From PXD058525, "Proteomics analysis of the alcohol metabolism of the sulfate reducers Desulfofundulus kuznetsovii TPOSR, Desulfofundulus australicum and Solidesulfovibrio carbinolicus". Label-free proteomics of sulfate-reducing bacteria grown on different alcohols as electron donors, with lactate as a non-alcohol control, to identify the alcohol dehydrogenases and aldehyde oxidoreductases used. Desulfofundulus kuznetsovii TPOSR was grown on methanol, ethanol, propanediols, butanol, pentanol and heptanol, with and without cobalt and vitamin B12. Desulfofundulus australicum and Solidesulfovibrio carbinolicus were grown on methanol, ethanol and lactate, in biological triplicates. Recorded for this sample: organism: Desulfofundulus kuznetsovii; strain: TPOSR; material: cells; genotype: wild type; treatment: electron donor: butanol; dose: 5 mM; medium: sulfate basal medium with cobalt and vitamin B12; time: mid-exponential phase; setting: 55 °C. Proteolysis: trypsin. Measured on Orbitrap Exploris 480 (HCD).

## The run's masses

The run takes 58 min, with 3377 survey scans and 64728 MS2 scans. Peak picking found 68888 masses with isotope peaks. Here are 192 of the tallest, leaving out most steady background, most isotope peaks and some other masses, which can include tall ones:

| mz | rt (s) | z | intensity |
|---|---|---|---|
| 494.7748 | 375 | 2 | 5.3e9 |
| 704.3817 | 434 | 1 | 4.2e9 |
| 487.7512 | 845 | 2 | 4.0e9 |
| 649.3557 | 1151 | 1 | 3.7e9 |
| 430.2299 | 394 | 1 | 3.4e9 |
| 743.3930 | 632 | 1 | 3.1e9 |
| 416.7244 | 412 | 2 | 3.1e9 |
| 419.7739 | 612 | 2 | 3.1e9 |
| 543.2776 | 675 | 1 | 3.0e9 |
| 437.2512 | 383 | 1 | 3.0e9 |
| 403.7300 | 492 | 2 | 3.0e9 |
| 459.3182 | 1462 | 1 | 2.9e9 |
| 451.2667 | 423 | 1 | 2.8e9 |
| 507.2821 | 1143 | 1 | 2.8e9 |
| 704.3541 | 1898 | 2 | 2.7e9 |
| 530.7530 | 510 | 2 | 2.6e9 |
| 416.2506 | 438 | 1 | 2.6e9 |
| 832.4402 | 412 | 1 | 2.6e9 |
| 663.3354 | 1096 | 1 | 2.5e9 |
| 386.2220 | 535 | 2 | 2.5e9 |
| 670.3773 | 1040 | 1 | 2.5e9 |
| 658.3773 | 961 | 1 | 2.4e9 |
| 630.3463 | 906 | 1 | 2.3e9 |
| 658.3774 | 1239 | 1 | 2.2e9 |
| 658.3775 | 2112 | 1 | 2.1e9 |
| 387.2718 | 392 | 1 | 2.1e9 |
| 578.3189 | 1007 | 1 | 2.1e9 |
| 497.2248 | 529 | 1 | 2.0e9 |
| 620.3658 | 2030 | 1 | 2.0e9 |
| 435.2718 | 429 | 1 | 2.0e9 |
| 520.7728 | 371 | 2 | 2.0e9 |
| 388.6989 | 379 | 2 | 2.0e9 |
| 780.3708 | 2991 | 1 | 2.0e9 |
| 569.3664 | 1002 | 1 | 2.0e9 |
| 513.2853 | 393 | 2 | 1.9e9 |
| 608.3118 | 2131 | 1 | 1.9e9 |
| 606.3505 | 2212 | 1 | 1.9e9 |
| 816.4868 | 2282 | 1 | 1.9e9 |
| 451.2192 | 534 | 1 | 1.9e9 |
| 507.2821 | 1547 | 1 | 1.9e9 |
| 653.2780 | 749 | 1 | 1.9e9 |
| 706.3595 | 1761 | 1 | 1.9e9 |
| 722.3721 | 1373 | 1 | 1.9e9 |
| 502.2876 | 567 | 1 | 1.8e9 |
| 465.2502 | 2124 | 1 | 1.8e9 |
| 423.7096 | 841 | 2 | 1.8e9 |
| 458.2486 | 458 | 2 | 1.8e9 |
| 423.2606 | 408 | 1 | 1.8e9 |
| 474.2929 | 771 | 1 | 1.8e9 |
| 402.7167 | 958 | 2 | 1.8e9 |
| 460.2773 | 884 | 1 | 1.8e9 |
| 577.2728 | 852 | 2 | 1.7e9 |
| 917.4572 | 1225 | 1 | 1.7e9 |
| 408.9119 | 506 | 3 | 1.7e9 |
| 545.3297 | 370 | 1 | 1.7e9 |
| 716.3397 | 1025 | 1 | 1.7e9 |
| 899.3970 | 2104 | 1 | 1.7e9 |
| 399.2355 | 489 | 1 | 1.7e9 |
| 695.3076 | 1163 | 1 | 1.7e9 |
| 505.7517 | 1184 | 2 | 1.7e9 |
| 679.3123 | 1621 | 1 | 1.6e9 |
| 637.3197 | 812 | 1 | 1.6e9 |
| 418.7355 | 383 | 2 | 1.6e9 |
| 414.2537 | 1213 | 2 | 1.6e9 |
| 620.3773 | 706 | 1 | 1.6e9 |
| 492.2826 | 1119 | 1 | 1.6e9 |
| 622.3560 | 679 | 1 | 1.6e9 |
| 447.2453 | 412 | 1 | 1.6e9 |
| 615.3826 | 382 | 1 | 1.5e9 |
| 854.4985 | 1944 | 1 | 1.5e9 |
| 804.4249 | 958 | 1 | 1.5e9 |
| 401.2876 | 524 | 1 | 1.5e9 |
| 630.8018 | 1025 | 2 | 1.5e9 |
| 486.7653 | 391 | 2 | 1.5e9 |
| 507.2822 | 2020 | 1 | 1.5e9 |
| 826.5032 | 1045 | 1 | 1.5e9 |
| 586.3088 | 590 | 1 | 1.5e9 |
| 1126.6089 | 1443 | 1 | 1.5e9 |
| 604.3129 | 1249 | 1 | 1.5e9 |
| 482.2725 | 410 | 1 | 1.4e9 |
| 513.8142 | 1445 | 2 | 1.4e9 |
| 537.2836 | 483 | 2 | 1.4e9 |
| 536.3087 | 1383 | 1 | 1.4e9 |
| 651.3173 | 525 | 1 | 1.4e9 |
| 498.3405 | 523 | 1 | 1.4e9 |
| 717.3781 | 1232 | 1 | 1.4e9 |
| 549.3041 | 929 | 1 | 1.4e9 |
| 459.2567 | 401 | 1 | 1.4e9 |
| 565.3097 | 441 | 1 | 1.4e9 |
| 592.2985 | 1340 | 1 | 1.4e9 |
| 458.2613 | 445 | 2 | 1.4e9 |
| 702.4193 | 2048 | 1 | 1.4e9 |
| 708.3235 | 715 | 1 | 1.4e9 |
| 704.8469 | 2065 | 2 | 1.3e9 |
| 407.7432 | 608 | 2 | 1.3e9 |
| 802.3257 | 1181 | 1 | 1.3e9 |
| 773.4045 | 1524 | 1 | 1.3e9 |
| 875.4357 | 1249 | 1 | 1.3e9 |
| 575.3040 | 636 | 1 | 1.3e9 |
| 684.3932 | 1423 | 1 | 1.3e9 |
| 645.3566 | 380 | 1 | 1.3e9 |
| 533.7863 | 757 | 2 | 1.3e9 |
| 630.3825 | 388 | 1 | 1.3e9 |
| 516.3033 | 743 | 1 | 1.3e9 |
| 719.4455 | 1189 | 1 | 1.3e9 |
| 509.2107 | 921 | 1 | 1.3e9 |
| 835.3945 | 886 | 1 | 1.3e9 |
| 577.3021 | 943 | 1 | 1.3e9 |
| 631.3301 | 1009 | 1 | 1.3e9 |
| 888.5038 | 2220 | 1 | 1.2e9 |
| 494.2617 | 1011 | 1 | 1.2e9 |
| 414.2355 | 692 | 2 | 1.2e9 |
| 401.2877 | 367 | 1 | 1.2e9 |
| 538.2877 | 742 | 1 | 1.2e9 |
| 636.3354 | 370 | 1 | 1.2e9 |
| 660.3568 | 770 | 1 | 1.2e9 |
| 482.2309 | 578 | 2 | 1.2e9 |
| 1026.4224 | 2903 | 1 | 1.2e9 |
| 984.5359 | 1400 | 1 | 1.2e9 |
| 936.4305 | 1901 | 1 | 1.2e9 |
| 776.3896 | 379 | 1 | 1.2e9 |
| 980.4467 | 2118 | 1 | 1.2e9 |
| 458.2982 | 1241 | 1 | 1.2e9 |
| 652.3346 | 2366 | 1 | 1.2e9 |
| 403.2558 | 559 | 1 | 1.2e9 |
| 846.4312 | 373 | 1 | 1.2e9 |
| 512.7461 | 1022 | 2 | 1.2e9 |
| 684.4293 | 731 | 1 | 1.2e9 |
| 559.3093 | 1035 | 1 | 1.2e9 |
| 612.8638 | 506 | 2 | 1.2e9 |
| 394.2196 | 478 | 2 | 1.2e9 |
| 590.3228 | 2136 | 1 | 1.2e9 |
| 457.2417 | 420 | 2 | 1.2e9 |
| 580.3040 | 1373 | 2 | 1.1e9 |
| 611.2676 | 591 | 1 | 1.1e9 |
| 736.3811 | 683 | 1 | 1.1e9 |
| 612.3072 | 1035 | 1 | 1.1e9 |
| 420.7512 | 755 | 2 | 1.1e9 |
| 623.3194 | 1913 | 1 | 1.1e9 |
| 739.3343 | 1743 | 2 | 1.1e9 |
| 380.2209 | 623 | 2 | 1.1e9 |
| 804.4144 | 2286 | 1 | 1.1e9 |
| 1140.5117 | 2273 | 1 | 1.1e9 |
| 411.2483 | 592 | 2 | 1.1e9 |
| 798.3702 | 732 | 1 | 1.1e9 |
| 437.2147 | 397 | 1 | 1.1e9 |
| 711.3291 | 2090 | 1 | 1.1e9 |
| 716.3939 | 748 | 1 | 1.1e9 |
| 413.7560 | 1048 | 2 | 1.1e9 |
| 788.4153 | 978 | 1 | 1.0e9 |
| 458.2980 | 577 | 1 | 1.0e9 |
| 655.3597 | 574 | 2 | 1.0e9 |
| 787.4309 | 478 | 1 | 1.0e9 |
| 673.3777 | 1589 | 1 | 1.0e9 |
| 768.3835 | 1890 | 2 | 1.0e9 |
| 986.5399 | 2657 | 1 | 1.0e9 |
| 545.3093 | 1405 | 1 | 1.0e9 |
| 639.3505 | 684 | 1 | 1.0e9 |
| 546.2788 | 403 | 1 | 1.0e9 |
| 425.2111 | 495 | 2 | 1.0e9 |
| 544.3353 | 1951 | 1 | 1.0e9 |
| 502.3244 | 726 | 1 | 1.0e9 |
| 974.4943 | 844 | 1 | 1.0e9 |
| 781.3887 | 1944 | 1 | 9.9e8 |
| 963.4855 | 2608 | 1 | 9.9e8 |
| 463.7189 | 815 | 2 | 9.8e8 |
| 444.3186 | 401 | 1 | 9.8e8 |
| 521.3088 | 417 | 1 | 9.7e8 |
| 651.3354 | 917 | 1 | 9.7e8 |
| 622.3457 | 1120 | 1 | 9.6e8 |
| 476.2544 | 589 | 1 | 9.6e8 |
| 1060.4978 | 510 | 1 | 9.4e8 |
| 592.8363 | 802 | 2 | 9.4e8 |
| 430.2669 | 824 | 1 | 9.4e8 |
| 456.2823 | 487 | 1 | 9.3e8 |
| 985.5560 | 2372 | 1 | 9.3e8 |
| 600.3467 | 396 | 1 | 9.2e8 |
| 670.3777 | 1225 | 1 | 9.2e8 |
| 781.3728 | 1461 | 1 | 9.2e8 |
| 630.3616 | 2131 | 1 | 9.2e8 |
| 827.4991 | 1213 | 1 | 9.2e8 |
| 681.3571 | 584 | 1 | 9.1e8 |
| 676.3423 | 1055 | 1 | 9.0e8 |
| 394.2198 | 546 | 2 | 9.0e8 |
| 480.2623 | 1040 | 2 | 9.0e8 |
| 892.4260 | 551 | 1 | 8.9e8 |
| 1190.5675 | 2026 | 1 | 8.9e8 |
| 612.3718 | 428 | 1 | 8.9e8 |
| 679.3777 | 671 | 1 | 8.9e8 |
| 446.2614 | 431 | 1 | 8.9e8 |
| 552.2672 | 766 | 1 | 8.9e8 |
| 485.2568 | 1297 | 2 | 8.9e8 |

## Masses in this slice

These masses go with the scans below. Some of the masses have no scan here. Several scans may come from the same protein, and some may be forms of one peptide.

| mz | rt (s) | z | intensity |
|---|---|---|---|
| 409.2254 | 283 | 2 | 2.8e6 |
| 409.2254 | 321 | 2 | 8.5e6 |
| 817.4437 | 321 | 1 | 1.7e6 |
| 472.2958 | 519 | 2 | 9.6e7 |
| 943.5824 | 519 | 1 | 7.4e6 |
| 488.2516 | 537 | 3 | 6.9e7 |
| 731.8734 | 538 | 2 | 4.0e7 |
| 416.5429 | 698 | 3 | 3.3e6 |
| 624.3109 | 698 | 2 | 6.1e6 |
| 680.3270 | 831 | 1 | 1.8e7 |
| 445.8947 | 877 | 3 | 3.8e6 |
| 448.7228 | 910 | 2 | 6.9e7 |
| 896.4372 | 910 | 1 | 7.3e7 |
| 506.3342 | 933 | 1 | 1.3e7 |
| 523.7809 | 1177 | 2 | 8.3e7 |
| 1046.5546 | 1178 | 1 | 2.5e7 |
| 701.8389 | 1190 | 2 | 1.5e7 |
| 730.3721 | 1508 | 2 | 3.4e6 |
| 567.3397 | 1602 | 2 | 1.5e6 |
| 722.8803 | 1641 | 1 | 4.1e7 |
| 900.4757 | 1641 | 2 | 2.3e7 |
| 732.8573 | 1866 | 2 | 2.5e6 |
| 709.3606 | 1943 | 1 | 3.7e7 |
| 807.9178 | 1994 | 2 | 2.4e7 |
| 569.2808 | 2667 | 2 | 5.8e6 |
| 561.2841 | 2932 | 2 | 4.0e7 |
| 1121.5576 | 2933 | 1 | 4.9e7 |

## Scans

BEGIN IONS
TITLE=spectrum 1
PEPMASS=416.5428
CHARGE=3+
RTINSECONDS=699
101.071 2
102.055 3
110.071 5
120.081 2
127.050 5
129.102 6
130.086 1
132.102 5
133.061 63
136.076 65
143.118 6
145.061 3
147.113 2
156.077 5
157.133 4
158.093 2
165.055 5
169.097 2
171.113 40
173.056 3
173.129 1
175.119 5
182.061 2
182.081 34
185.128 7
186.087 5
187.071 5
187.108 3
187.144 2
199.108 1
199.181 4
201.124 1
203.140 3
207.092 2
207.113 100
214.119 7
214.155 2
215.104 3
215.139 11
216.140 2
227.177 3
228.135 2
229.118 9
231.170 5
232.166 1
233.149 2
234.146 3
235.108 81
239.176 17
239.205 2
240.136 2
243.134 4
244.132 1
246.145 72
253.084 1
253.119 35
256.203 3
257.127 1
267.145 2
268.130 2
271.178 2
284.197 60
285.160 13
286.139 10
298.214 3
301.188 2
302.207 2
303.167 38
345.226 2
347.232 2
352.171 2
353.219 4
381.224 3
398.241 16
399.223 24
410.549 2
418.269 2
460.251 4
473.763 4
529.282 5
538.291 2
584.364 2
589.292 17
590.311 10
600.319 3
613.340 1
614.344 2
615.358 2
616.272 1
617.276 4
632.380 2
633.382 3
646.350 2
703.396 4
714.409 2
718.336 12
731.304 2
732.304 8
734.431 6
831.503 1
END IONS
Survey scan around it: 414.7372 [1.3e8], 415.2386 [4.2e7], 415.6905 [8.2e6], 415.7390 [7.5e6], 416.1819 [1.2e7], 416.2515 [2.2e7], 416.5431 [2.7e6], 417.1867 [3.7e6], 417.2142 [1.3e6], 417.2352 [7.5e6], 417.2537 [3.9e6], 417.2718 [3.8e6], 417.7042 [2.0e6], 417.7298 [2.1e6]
Matches:
1. GDEDKLGDALSK, good, 90%
Source protein: Elongation factor G (SAMN02745219_00901, A0A1M6DGA6, Desulfofundulus thermosubterraneus)
Fragment annotation: 147.113 = y1, 234.146 = y2, 347.232 = y3, 418.269 = y4, 267.145 = y5²⁺, 590.311 = y6, 703.396 = y7, 831.503 = y8, 473.763 = y9²⁺, 538.291 = y10²⁺, 173.056 = b2, 129.102 = y1-H2O, 130.086 = y1-NH3, 201.124 = y4-NH3²⁺, 529.282 = y10-H2O²⁺, 145.061 = a2, 102.055 = imm. E

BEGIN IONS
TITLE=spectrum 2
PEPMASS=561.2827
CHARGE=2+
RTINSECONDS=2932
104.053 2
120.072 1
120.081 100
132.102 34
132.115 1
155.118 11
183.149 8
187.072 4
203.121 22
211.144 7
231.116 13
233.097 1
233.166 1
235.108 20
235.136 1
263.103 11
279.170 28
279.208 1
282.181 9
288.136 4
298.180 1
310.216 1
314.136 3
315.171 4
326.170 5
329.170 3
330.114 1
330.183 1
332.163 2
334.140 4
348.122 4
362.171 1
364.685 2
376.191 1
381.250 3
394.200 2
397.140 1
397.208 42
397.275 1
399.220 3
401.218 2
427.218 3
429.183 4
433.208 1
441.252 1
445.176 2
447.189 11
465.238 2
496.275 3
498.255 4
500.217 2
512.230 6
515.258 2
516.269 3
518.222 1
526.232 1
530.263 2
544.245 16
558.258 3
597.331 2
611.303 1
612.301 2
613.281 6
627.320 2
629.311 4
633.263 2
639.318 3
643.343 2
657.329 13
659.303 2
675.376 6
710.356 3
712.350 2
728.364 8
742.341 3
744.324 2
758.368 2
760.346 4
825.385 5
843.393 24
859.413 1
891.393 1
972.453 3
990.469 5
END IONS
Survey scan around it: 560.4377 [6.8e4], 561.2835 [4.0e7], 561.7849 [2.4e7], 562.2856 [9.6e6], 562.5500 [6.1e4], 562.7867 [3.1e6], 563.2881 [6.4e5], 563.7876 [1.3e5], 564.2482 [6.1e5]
Matches:
1. VMTDPIADFL, firm, 99%
Source protein: Small ribosomal subunit protein uS8 (rpsH, A0A1M4YYY9, Desulfofundulus australicus)
Fragment annotation: 132.102 = y1, 279.170 = y2, 394.200 = y3, 465.238 = y4, 675.376 = y6, 231.116 = b2, 332.163 = b3, 447.189 = b4, 544.245 = b5, 657.329 = b6, 728.364 = b7, 843.393 = b8, 990.469 = b9, 376.191 = y3-H2O, 429.183 = b4-H2O, 526.232 = b5-H2O, 639.318 = b6-H2O, 710.356 = b7-H2O, 825.385 = b8-H2O, 972.453 = b9-H2O, 203.121 = a2, 183.149 = internal-PI-CO, 187.072 = internal-AD, 211.144 = internal-PI, 233.097 = internal-MT, 235.108 = internal-DF-CO, 263.103 = internal-DF, 282.181 = internal-PIA, 314.136 = internal-TDP, 326.170 = internal-DPI, 330.114 = internal-MTD-H2O, 334.140 = internal-ADF, 348.122 = internal-MTD, 397.208 = internal-DPIA, 427.218 = internal-TDPI, 445.176 = internal-MTDP, 104.053 = imm. M, 120.081 = imm. F

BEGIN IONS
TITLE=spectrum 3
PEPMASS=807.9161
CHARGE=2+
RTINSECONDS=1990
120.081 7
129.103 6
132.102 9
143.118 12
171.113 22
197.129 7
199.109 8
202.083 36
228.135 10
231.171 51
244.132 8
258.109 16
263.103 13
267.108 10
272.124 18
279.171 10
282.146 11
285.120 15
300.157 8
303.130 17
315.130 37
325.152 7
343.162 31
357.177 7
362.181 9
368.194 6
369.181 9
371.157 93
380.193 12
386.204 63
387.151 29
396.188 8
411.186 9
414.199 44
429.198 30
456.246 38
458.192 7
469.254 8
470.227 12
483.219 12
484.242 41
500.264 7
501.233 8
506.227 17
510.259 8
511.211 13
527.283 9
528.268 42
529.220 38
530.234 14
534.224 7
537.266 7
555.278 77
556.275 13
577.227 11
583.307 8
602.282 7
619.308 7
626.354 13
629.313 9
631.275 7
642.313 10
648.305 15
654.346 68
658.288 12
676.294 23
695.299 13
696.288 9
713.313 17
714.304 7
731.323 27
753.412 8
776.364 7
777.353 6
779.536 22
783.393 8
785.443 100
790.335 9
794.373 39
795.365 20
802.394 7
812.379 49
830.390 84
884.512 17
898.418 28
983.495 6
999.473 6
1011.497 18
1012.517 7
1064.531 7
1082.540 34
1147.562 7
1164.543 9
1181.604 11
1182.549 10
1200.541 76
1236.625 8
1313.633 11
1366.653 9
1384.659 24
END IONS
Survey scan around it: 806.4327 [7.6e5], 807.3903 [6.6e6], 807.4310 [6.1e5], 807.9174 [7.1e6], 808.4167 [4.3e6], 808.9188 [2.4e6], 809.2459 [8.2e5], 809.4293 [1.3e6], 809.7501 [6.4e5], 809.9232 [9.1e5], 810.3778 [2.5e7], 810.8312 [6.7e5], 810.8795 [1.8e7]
Matches:
1. NSTPTTEVPTGDIAVL, firm, 99%
Source protein: Elongation factor G (SAMN02745219_00901, A0A1M6DGA6, Desulfofundulus thermosubterraneus)
Fragment annotation: 132.102 = y1, 231.171 = y2, 785.443 = y8, 884.512 = y9, 202.083 = b2, 303.130 = b3, 501.233 = b5, 602.282 = b6, 731.323 = b7, 830.390 = b8, 1200.541 = b12, 1313.633 = b13, 1384.659 = b14, 285.120 = b3-H2O, 483.219 = b5-H2O, 713.313 = b7-H2O, 812.379 = b8-H2O, 1366.653 = b14-H2O, 802.394 = a8, 282.146 = internal-TPT-H2O, 300.157 = internal-TPT, 357.177 = internal-GDIA, 371.157 = internal-PTGD, 429.198 = internal-PTTE, 484.242 = internal-PTGDI, 528.268 = internal-PTTEV, 555.278 = internal-PTGDIA

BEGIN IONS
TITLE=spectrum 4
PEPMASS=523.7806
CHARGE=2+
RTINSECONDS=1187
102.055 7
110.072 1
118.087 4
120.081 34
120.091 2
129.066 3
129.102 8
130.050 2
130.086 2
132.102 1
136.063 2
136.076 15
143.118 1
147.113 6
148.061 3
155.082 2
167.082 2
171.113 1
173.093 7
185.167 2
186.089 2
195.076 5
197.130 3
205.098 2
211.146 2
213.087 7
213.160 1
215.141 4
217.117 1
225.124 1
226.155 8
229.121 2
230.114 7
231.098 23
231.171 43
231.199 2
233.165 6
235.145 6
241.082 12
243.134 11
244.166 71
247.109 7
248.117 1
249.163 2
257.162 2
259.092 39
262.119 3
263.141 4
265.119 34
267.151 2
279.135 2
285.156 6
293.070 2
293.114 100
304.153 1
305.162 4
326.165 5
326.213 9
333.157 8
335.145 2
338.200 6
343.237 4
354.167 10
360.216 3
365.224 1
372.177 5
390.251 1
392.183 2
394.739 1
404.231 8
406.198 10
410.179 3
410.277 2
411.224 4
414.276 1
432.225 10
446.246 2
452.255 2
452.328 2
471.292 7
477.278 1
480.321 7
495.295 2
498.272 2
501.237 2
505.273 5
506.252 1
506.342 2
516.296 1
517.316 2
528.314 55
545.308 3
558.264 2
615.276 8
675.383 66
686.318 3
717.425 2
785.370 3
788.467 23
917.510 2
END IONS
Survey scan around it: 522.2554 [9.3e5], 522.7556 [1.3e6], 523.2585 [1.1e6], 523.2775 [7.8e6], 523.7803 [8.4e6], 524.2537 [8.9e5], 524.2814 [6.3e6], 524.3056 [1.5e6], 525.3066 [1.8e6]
Matches:
1. EEIFGGAVPK, firm, 99%
Source protein: Elongation factor G (SAMN02745219_00901, A0A1M6DGA6, Desulfofundulus thermosubterraneus)
Fragment annotation: 147.113 = y1, 244.166 = y2, 343.237 = y3, 414.276 = y4, 471.292 = y5, 528.314 = y6, 675.383 = y7, 788.467 = y8, 394.739 = y8²⁺, 917.510 = y9, 259.092 = b2, 372.177 = b3, 129.102 = y1-H2O, 130.086 = y1-NH3, 226.155 = y2-H2O, 241.082 = b2-H2O, 354.167 = b3-H2O, 501.237 = b4-H2O, 615.276 = b6-H2O, 686.318 = b7-H2O, 102.055 = a1, 231.098 = a2, 129.066 = internal-GA, 143.118 = internal-AV-CO, 171.113 = internal-AV, 186.089 = internal-GGA, 197.130 = internal-VP, 205.098 = internal-FG, 215.141 = internal-EI-CO, 225.124 = internal-EI-H2O, 243.134 = internal-EI, 262.119 = internal-FGG, 285.156 = internal-GGAV, 333.157 = internal-FGGA, 120.081 = imm. F

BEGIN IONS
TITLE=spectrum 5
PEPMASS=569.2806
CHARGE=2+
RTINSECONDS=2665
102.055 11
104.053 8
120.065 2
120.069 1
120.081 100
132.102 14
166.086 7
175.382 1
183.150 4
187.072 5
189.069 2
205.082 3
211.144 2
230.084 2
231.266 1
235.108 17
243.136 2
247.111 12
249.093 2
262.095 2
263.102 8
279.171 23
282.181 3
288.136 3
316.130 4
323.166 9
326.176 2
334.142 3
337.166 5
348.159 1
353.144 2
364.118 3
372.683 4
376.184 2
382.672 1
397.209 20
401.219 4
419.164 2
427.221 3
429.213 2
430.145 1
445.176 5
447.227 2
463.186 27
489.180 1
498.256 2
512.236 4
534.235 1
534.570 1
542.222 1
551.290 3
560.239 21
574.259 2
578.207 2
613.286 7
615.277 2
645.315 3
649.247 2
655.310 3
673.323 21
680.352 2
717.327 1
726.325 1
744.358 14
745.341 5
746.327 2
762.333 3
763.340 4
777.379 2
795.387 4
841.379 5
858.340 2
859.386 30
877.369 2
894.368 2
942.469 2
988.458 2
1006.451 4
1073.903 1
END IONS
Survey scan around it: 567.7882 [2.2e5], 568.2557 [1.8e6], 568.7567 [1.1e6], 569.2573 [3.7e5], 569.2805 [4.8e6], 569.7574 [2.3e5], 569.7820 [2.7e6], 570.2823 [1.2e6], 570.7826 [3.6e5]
Relative to scan 2, the neutral mass is about 16.00 Da heavier. Recurring here: that scan's y1 and y2. Moved by the same mass: that scan's b2 to 247.111, b3 to 348.159, b4 to 463.186, b5 to 560.239, b6 to 673.323.
Matches:
1. VM[Oxidation]TDPIADFL, firm, 99%
Source protein: Small ribosomal subunit protein uS8 (rpsH, A0A1M4YYY9, Desulfofundulus australicus)
Fragment annotation: 132.102 = y1, 279.171 = y2, 247.111 = b2, 348.159 = b3, 463.186 = b4, 560.239 = b5, 673.323 = b6, 744.358 = b7, 859.386 = b8, 1006.451 = b9, 376.184 = y3-H2O, 447.227 = y4-H2O, 445.176 = b4-H2O, 655.310 = b6-H2O, 795.387 = b8-CH4SO, 841.379 = b8-H2O, 183.150 = internal-PI-CO, 187.072 = internal-AD, 211.144 = internal-PI, 235.108 = internal-DF-CO, 249.093 = internal-M[Oxidation]T, 263.102 = internal-DF, 282.181 = internal-PIA, 334.142 = internal-ADF, 364.118 = internal-M[Oxidation]TD, 397.209 = internal-DPIA, 427.221 = internal-TDPI, 104.053 = imm. M, 120.081 = imm. F

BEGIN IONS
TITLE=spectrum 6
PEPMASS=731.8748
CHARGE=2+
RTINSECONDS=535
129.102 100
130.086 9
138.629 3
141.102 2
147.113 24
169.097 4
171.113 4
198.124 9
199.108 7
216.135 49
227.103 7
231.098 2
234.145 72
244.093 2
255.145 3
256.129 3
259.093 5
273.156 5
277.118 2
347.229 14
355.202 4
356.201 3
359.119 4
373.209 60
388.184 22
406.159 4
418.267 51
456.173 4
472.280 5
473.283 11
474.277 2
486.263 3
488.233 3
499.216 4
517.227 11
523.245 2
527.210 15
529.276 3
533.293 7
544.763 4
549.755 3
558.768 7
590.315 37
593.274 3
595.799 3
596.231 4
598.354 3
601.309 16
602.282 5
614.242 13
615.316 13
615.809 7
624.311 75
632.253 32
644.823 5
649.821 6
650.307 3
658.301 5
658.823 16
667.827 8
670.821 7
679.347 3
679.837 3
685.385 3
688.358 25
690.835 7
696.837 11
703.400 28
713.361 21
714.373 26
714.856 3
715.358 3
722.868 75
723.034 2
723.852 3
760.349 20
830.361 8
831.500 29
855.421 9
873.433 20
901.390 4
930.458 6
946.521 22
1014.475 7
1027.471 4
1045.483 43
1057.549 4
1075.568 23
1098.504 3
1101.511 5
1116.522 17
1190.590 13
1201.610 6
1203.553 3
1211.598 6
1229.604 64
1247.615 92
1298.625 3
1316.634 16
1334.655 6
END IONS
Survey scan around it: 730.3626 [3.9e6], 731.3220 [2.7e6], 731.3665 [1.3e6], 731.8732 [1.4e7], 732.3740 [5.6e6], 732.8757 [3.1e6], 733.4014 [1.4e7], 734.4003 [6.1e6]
Relative to scan 1, this peptide measures about 215.13 Da heavier. Recurring here: scan 1's y1, y2, y3, y4, y6, y7 and y8. Shifted by that mass: that scan's b2 to 388.184 (b4 here).
Matches:
1. SKGDEDKLGDALSK, firm, 99%
Source protein: Elongation factor G (SAMN02745219_00901, A0A1M6DGA6, Desulfofundulus thermosubterraneus)
Fragment annotation: 147.113 = y1, 234.145 = y2, 347.229 = y3, 418.267 = y4, 533.293 = y5, 590.315 = y6, 703.400 = y7, 831.500 = y8, 946.521 = y9, 1075.568 = y10, 1190.590 = y11, 595.799 = y11²⁺, 1247.615 = y12, 624.311 = y12²⁺, 688.358 = y13²⁺, 216.135 = b2, 273.156 = b3, 388.184 = b4, 517.227 = b5, 632.253 = b6, 760.349 = b7, 873.433 = b8, 930.458 = b9, 1045.483 = b10, 523.245 = b10²⁺, 1116.522 = b11, 558.768 = b11²⁺, 1229.604 = b12, 1316.634 = b13, 658.823 = b13²⁺, 129.102 = y1-H2O, 130.086 = y1-NH3, 685.385 = y7-H2O, 1057.549 = y10-H2O, 529.276 = y10-H2O²⁺, 679.347 = y13-H2O²⁺, 198.124 = b2-H2O, 199.108 = b2-NH3, 255.145 = b3-H2O, 256.129 = b3-NH3, 499.216 = b5-H2O, 614.242 = b6-H2O, 855.421 = b8-H2O, 1027.471 = b10-H2O, 1098.504 = b11-H2O, 549.755 = b11-H2O²⁺, 1211.598 = b12-H2O, 1298.625 = b13-H2O, 649.821 = b13-H2O²⁺, 650.307 = b13-NH3²⁺, 1201.610 = a12, 722.868 = prec-H2O²⁺, 171.113 = internal-LG, 244.093 = internal-GDA

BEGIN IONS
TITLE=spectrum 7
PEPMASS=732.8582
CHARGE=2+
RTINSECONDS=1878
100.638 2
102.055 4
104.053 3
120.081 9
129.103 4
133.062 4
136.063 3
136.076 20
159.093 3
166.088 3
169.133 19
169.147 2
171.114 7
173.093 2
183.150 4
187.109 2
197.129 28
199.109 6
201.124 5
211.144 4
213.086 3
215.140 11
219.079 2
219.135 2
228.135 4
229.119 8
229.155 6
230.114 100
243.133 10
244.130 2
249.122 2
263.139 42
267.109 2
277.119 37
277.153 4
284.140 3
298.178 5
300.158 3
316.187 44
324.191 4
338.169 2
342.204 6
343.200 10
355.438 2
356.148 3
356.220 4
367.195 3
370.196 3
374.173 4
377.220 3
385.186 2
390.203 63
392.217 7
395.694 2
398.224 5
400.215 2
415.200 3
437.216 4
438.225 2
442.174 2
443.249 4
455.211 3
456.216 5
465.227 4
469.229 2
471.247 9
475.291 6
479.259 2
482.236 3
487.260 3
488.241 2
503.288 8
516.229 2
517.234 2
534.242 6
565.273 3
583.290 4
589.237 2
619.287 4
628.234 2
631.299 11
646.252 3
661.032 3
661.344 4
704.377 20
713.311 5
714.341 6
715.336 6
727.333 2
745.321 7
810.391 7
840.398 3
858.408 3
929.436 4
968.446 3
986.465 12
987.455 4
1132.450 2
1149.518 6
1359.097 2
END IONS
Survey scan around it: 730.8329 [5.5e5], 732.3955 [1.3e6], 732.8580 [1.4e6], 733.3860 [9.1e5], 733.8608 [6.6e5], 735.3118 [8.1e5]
Matches:
1. EAMQEGVLAGYPVT, firm, 99%
Source protein: Elongation factor G (SAMN02745219_00901, A0A1M6DGA6, Desulfofundulus thermosubterraneus)
Fragment annotation: 219.135 = y2, 316.187 = y3, 479.259 = y4, 589.237 = b5, 646.252 = b6, 745.321 = b7, 858.408 = b8, 929.436 = b9, 986.465 = b10, 1149.518 = b11, 201.124 = y2-H2O, 298.178 = y3-H2O, 442.174 = b4-H2O, 628.234 = b6-H2O, 840.398 = b8-H2O, 968.446 = b10-H2O, 102.055 = a1, 173.093 = a2, 104.053 = imm. M, 136.076 = imm. Y

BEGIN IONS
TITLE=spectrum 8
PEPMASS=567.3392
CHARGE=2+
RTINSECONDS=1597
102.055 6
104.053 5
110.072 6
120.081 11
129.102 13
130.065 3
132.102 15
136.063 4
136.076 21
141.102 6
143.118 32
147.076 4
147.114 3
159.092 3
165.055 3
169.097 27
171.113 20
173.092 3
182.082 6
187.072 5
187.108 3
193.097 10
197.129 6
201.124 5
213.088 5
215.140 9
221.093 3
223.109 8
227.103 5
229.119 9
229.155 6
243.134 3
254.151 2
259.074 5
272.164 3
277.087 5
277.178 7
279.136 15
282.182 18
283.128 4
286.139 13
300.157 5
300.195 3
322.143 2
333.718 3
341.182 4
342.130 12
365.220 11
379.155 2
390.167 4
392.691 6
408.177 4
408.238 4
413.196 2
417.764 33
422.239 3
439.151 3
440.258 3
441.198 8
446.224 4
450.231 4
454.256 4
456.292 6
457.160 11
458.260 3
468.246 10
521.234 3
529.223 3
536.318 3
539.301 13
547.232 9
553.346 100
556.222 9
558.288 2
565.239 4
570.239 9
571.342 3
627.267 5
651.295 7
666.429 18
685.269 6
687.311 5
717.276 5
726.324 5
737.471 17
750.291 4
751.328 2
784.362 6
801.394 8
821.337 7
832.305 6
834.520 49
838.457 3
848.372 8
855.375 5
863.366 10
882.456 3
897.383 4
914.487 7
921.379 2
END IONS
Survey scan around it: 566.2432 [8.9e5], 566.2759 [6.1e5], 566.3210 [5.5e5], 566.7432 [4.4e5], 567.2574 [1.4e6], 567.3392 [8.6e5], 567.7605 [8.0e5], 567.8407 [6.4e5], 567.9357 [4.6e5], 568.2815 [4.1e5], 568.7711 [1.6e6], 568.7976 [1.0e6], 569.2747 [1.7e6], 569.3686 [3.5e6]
Matches:
1. ADLPALPPAIR, firm, 99%
Source protein: CobQ/CobB/MinD/ParA nucleotide binding domain-containing protein (SAMN02745219_02228, A0A1M6I797, Desulfofundulus thermosubterraneus)
Fragment annotation: 456.292 = y4, 553.346 = y5, 277.178 = y5²⁺, 666.429 = y6, 333.718 = y6²⁺, 737.471 = y7, 834.520 = y8, 417.764 = y8²⁺, 187.072 = b2, 300.157 = b3, 468.246 = b5, 536.318 = y5-NH3, 450.231 = b5-H2O, 272.164 = a3, 282.182 = internal-LPA

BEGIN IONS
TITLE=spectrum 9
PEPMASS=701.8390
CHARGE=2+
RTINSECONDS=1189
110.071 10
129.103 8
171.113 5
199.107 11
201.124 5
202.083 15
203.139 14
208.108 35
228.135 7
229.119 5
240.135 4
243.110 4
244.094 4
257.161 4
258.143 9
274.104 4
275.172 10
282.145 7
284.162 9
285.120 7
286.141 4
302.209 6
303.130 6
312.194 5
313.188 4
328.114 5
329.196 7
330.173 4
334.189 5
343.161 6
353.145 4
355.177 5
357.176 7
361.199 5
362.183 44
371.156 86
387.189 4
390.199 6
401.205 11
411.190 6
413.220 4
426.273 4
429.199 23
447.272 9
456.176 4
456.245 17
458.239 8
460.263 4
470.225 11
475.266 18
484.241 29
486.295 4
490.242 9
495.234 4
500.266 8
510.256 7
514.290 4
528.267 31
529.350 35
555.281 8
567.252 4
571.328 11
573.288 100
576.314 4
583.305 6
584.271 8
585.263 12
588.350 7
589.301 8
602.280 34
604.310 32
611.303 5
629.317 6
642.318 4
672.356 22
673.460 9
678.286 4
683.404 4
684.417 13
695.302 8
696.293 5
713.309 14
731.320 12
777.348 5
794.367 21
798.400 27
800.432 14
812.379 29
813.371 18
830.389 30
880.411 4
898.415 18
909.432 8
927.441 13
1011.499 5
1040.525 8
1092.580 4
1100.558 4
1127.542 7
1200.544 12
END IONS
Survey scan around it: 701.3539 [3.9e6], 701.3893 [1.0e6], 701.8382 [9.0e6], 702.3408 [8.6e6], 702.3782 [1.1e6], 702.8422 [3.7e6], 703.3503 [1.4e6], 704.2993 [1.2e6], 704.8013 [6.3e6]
Compared with scan 3, the neutral mass is about 212.15 Da lighter. Recurring here: that scan's b2, b3, b6, b7, b8 and b12. Shifted by that mass: scan 3's y8 to 573.288 (y6 here), y9 to 672.356 (y7 here).
Matches:
1. NSTPTTEVPTGDIA, firm, 99%
Source protein: Elongation factor G (SAMN02745219_00901, A0A1M6DGA6, Desulfofundulus thermosubterraneus)
Fragment annotation: 203.139 = y2, 573.288 = y6, 672.356 = y7, 1100.558 = y11, 202.083 = b2, 303.130 = b3, 602.280 = b6, 731.320 = b7, 830.389 = b8, 927.441 = b9, 1200.544 = b12, 357.176 = y4-H2O, 555.281 = y6-H2O, 285.120 = b3-H2O, 584.271 = b6-H2O, 713.309 = b7-H2O, 812.379 = b8-H2O, 813.371 = b8-NH3, 909.432 = b9-H2O, 274.104 = internal-TGD, 286.141 = internal-STP, 371.156 = internal-PTGD, 387.189 = internal-STPT, 401.205 = internal-TPTT, 429.199 = internal-PTTE, 484.241 = internal-PTGDI, 528.267 = internal-PTTEV

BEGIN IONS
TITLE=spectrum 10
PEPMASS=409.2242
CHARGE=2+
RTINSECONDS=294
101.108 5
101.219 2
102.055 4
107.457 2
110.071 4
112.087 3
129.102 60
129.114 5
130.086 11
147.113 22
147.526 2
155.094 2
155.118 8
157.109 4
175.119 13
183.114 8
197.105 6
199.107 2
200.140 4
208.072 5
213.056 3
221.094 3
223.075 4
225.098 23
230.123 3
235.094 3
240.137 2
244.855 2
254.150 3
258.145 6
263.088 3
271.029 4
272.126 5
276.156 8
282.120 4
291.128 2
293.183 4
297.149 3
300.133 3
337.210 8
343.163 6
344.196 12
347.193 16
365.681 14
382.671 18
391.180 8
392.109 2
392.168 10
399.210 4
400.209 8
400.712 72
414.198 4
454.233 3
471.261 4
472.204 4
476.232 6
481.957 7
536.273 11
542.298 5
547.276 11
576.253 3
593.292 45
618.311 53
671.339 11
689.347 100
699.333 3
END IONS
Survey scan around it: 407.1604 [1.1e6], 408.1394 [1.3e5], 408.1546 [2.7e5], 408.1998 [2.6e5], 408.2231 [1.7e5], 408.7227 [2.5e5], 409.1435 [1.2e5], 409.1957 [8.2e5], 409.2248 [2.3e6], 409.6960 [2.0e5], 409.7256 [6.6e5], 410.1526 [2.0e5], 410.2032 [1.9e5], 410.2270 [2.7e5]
Matches:
1. KAAAEAEK, firm, 99%
Source protein: Elongation factor G (SAMN02745219_00901, A0A1M6DGA6, Desulfofundulus thermosubterraneus)
Fragment annotation: 147.113 = y1, 276.156 = y2, 347.193 = y3, 476.232 = y4, 547.276 = y5, 618.311 = y6, 689.347 = y7, 200.140 = b2, 471.261 = b5, 542.298 = b6, 671.339 = b7, 129.102 = y1-H2O, 130.086 = y1-NH3, 258.145 = y2-H2O, 183.114 = b2-NH3, 254.150 = b3-NH3, 454.233 = b5-NH3, 101.108 = a1, 400.712 = prec-NH3²⁺, 272.126 = internal-AAE, 343.163 = internal-AAAE, 102.055 = imm. E

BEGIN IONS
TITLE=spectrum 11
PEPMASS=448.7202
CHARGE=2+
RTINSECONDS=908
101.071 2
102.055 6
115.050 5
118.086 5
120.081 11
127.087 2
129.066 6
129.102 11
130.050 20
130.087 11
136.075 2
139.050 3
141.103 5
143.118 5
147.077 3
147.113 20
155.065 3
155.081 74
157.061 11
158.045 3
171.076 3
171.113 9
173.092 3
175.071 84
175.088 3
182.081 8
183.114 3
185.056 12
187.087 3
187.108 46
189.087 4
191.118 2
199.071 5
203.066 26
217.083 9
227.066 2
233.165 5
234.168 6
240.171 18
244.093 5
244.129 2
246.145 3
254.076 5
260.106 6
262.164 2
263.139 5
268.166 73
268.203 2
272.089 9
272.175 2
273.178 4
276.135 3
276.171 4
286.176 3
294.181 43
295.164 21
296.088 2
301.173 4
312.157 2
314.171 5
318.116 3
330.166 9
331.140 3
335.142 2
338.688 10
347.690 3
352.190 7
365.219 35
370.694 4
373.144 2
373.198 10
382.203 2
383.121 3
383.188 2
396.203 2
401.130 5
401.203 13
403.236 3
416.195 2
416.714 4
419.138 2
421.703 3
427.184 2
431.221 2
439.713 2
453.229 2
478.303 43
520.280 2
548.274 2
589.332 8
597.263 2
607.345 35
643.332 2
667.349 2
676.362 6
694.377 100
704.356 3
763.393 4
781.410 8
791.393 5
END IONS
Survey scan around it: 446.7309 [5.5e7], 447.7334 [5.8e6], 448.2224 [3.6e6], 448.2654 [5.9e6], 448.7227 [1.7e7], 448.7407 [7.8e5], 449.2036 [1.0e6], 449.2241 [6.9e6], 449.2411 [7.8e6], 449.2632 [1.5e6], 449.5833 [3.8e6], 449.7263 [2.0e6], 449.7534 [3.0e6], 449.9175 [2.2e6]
Matches:
1. DSSELAFK, good, 90%
Source protein: Elongation factor G (SAMN02745219_00901, A0A1M6DGA6, Desulfofundulus thermosubterraneus)
Fragment annotation: 147.113 = y1, 294.181 = y2, 365.219 = y3, 478.303 = y4, 607.345 = y5, 694.377 = y6, 347.690 = y6²⁺, 781.410 = y7, 203.066 = b2, 419.138 = b4, 129.102 = y1-H2O, 130.087 = y1-NH3, 276.171 = y2-H2O, 589.332 = y5-H2O, 676.362 = y6-H2O, 338.688 = y6-H2O²⁺, 763.393 = y7-H2O, 382.203 = y7-H2O²⁺, 185.056 = b2-H2O, 272.089 = b3-H2O, 401.130 = b4-H2O, 175.071 = a2, 439.713 = prec-H2O²⁺, 189.087 = internal-SE-CO, 199.071 = internal-SE-H2O, 217.083 = internal-SE, 312.157 = internal-SEL-H2O, 314.171 = internal-ELA, 330.166 = internal-SEL, 401.203 = internal-SELA, 102.055 = imm. E, 120.081 = imm. F

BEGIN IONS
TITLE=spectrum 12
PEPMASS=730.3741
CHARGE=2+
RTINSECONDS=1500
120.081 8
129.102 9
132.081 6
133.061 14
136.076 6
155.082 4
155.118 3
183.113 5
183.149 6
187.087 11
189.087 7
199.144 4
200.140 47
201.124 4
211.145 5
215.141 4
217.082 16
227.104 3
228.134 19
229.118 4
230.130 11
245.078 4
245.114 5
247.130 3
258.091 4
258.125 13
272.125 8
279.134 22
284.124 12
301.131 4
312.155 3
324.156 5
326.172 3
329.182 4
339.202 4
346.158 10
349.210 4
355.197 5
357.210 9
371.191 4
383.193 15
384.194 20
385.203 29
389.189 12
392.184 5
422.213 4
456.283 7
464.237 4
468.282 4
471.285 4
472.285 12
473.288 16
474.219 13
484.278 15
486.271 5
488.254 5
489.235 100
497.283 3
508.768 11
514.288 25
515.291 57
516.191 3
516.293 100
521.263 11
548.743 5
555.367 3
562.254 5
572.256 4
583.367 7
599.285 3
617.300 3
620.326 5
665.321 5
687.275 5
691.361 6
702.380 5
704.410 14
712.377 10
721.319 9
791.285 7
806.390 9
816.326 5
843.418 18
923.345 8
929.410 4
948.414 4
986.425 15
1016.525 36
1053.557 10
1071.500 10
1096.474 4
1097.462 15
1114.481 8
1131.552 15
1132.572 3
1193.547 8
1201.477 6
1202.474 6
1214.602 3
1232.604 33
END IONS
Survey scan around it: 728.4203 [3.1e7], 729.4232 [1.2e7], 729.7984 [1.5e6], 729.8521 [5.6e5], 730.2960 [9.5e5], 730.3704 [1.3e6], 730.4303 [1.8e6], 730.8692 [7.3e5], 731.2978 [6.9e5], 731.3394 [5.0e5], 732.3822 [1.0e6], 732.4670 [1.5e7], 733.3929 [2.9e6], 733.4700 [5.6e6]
Matches:
1. NITDPLDAVGN[Deamidated]TTK, good, 90%
Source protein: K(+)-insensitive pyrophosphate-energized proton pump (hppA, A0A1M6C5N9, Desulfofundulus thermosubterraneus)
Fragment annotation: 349.210 = y3, 464.237 = y4, 521.263 = y5, 620.326 = y6, 691.361 = y7, 806.390 = y8, 1016.525 = y10, 508.768 = y10²⁺, 1131.552 = y11, 1232.604 = y12, 228.134 = b2, 329.182 = b3, 129.102 = y1-H2O, 1214.602 = y12-H2O, 312.155 = b3-NH3, 200.140 = a2

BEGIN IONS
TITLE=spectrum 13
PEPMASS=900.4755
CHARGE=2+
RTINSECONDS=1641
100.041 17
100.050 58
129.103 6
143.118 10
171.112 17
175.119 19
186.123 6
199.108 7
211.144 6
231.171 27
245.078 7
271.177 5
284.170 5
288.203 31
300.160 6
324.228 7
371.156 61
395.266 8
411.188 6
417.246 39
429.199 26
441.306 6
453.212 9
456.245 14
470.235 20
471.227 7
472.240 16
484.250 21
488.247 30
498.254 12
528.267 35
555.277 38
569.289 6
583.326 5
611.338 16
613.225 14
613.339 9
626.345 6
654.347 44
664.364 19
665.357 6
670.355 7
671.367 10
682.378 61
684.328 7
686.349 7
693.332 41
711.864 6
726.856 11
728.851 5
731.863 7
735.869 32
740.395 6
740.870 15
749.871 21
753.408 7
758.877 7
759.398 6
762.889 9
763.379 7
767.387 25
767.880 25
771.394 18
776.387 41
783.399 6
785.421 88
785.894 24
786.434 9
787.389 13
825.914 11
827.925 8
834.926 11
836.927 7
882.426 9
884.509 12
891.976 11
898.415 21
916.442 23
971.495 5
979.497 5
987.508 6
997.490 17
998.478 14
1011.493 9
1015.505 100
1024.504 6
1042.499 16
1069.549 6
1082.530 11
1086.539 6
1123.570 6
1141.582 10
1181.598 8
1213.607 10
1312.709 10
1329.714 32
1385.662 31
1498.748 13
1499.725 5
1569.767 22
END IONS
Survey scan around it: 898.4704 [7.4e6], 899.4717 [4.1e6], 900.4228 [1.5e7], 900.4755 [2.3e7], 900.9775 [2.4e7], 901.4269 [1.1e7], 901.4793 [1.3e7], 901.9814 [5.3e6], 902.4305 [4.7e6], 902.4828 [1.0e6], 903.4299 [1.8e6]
Relative to scan 3, this peptide measures about 185.12 Da heavier. Shared peaks include scan 3's y2 and y9. Shifted by that mass: scan 3's b3 to 488.247 (b5 here), b5 to 686.349 (b7 here), b6 to 787.389 (b8 here), b7 to 916.442 (b9 here), b8 to 1015.505 (b10 here).
Matches:
1. GKNSTPTTEVPTGDIAVL, firm, 99%
Source protein: Elongation factor G (SAMN02745219_00901, A0A1M6DGA6, Desulfofundulus thermosubterraneus)
Fragment annotation: 231.171 = y2, 884.509 = y9, 1312.709 = y13, 186.123 = b2, 488.247 = b5, 686.349 = b7, 787.389 = b8, 916.442 = b9, 1015.505 = b10, 1213.607 = b12, 1385.662 = b14, 693.332 = b14²⁺, 1498.748 = b15, 749.871 = b15²⁺, 1569.767 = b16, 834.926 = b17²⁺, 470.235 = b5-H2O, 471.227 = b5-NH3, 898.415 = b9-H2O, 997.490 = b10-H2O, 998.478 = b10-NH3, 684.328 = b14-H2O²⁺, 740.870 = b15-H2O²⁺, 776.387 = b16-H2O²⁺, 825.914 = b17-H2O²⁺, 759.398 = a8, 987.508 = a10, 891.976 = prec-NH3²⁺, 371.156 = internal-PTGD, 429.199 = internal-PTTE, 528.267 = internal-PTTEV, 555.277 = internal-PTGDIA

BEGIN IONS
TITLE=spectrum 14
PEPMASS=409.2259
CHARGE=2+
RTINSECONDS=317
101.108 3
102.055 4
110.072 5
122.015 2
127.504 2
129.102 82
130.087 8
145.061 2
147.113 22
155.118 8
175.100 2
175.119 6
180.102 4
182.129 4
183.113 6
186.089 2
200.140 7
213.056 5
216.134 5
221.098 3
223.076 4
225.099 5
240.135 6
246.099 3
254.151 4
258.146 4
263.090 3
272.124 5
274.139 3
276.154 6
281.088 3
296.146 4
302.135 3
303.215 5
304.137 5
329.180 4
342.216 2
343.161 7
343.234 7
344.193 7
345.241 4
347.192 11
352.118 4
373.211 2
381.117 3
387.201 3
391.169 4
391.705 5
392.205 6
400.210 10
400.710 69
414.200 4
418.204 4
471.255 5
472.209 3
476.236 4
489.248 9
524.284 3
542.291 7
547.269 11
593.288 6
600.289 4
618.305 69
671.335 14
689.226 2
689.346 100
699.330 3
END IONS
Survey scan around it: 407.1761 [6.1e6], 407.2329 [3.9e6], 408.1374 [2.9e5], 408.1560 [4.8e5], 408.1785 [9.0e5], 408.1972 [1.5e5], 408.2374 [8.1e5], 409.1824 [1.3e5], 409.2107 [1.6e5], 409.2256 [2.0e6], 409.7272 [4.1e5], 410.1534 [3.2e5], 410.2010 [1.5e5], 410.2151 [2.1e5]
Same precursor as scan 10 and at about the same time. Recurring here: scan 10's b7, y1, y2, y3, y4, y5, y6 and y7.
Matches:
1. KAAAEAEK, firm, 99%
Source protein: Elongation factor G (SAMN02745219_00901, A0A1M6DGA6, Desulfofundulus thermosubterraneus)
Fragment annotation: 147.113 = y1, 276.154 = y2, 347.192 = y3, 476.236 = y4, 547.269 = y5, 274.139 = y5²⁺, 618.305 = y6, 689.346 = y7, 200.140 = b2, 342.216 = b4, 471.255 = b5, 542.291 = b6, 671.335 = b7, 129.102 = y1-H2O, 130.087 = y1-NH3, 258.146 = y2-H2O, 329.180 = y3-H2O, 600.289 = y6-H2O, 182.129 = b2-H2O, 183.113 = b2-NH3, 254.151 = b3-NH3, 524.284 = b6-H2O, 101.108 = a1, 400.710 = prec-NH3²⁺, 272.124 = internal-AAE, 343.161 = internal-AAAE, 102.055 = imm. E

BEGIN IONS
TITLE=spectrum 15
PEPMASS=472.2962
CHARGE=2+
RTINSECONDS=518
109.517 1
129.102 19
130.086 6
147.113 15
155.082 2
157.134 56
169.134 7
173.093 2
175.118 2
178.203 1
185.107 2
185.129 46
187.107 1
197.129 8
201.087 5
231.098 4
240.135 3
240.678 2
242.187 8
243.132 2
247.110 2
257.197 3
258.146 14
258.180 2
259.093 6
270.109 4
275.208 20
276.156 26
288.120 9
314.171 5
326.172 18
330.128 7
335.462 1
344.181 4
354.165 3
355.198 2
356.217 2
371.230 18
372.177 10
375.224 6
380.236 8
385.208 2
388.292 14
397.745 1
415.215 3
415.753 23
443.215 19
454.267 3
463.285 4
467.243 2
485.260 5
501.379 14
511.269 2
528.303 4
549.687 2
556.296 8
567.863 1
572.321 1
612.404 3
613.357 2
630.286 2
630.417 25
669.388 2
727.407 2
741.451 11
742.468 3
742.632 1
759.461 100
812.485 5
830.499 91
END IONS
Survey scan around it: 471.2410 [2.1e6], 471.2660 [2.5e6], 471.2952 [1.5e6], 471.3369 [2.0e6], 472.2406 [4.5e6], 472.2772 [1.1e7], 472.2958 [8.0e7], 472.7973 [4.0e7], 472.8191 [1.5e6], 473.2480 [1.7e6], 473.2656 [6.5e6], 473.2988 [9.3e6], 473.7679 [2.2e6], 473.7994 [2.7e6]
Matches:
1. LAEEIIKK, firm, 99%
Source protein: Elongation factor G (SAMN02745219_00901, A0A1M6DGA6, Desulfofundulus thermosubterraneus)
Fragment annotation: 147.113 = y1, 275.208 = y2, 388.292 = y3, 501.379 = y4, 630.417 = y5, 759.461 = y6, 380.236 = y6²⁺, 830.499 = y7, 415.753 = y7²⁺, 185.129 = b2, 314.171 = b3, 443.215 = b4, 556.296 = b5, 669.388 = b6, 129.102 = y1-H2O, 130.086 = y1-NH3, 257.197 = y2-H2O, 258.180 = y2-NH3, 612.404 = y5-H2O, 741.451 = y6-H2O, 371.230 = y6-H2O²⁺, 812.485 = y7-H2O, 157.134 = a2, 528.303 = a5, 463.285 = prec-H2O²⁺, 173.093 = internal-AE-CO, 201.087 = internal-AE, 231.098 = internal-EE-CO, 242.187 = internal-IK, 243.132 = internal-EI, 259.093 = internal-EE, 330.128 = internal-AEE, 354.165 = internal-EEI-H2O, 356.217 = internal-EII, 372.177 = internal-EEI, 485.260 = internal-EEII

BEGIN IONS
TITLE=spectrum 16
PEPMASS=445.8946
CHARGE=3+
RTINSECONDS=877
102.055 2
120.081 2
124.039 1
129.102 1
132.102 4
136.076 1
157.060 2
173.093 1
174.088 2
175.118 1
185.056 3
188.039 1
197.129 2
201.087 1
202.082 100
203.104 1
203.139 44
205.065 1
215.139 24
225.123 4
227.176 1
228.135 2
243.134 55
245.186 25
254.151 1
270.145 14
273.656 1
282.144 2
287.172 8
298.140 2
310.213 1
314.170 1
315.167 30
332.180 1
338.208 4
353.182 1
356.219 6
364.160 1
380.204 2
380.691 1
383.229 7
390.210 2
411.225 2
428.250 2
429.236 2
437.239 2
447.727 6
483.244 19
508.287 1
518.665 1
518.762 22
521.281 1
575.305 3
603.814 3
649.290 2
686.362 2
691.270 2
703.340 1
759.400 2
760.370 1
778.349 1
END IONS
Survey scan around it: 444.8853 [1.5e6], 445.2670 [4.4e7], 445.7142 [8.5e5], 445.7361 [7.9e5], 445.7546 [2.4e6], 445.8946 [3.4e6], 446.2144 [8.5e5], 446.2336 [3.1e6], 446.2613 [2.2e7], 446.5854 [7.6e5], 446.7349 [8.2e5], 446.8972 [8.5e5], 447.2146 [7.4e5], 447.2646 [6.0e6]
Matches:
1. EGLAADRDYLGR, good, 90%
Source protein: Histidine--tRNA ligase (hisS, A0A1M6IEE6, Desulfofundulus thermosubterraneus)
Fragment annotation: 175.118 = y1, 508.287 = y4, 390.210 = y6²⁺, 447.727 = y7²⁺, 483.244 = y8²⁺, 518.762 = y9²⁺, 575.305 = y10²⁺, 603.814 = y11²⁺, 282.144 = b3-H2O, 353.182 = b4-H2O, 102.055 = a1, 136.076 = imm. Y

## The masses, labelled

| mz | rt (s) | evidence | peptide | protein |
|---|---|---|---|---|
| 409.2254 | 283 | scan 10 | KAAAEAEK | Elongation factor G (A0A1M6DGA6) |
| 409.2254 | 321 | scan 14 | KAAAEAEK | Elongation factor G (A0A1M6DGA6) |
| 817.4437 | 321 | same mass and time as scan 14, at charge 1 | KAAAEAEK | Elongation factor G (A0A1M6DGA6) |
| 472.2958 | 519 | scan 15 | LAEEIIKK | Elongation factor G (A0A1M6DGA6) |
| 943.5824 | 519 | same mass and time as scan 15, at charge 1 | LAEEIIKK | Elongation factor G (A0A1M6DGA6) |
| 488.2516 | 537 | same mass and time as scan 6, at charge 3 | SKGDEDKLGDALSK | Elongation factor G (A0A1M6DGA6) |
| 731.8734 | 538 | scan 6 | SKGDEDKLGDALSK | Elongation factor G (A0A1M6DGA6) |
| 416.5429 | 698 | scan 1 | GDEDKLGDALSK | Elongation factor G (A0A1M6DGA6) |
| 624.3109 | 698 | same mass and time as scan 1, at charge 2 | GDEDKLGDALSK | Elongation factor G (A0A1M6DGA6) |
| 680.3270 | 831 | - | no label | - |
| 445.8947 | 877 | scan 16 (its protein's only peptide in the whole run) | EGLAADRDYLGR | hisS (rests on one peptide) |
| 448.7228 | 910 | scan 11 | DSSELAFK | Elongation factor G (A0A1M6DGA6) |
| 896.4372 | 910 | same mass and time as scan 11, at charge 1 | DSSELAFK | Elongation factor G (A0A1M6DGA6) |
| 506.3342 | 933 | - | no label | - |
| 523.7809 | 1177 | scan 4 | EEIFGGAVPK | Elongation factor G (A0A1M6DGA6) |
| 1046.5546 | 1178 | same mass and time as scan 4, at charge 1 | EEIFGGAVPK | Elongation factor G (A0A1M6DGA6) |
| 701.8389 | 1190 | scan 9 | NSTPTTEVPTGDIA | Elongation factor G (A0A1M6DGA6) |
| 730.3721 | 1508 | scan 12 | NITDPLDAVGN[Deamidated]TTK | hppA |
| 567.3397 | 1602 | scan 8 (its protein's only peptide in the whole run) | ADLPALPPAIR | CobQ/CobB/MinD/ParA nucleotide binding domain-containing protein (A0A1M6I797) (rests on one peptide) |
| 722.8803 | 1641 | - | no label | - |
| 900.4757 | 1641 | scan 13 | GKNSTPTTEVPTGDIAVL | Elongation factor G (A0A1M6DGA6) |
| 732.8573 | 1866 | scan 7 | EAMQEGVLAGYPVT | Elongation factor G (A0A1M6DGA6) |
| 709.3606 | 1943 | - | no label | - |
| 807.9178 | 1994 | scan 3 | NSTPTTEVPTGDIAVL | Elongation factor G (A0A1M6DGA6) |
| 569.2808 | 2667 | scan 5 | VM[Oxidation]TDPIADFL | rpsH |
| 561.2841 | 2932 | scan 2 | VMTDPIADFL | rpsH |
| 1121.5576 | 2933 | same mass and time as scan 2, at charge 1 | VMTDPIADFL | rpsH |

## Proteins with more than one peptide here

- Scans 1, 3, 4, 6, 7, 9, 10, 11, 13, 14 and 15: 10 peptides of Elongation factor G (SAMN02745219_00901, A0A1M6DGA6, Desulfofundulus thermosubterraneus). These scans cover residues 336-353, 392-405, 501-510, 522-535, 550-557, 657-664 and 666-673 of its 673 residues.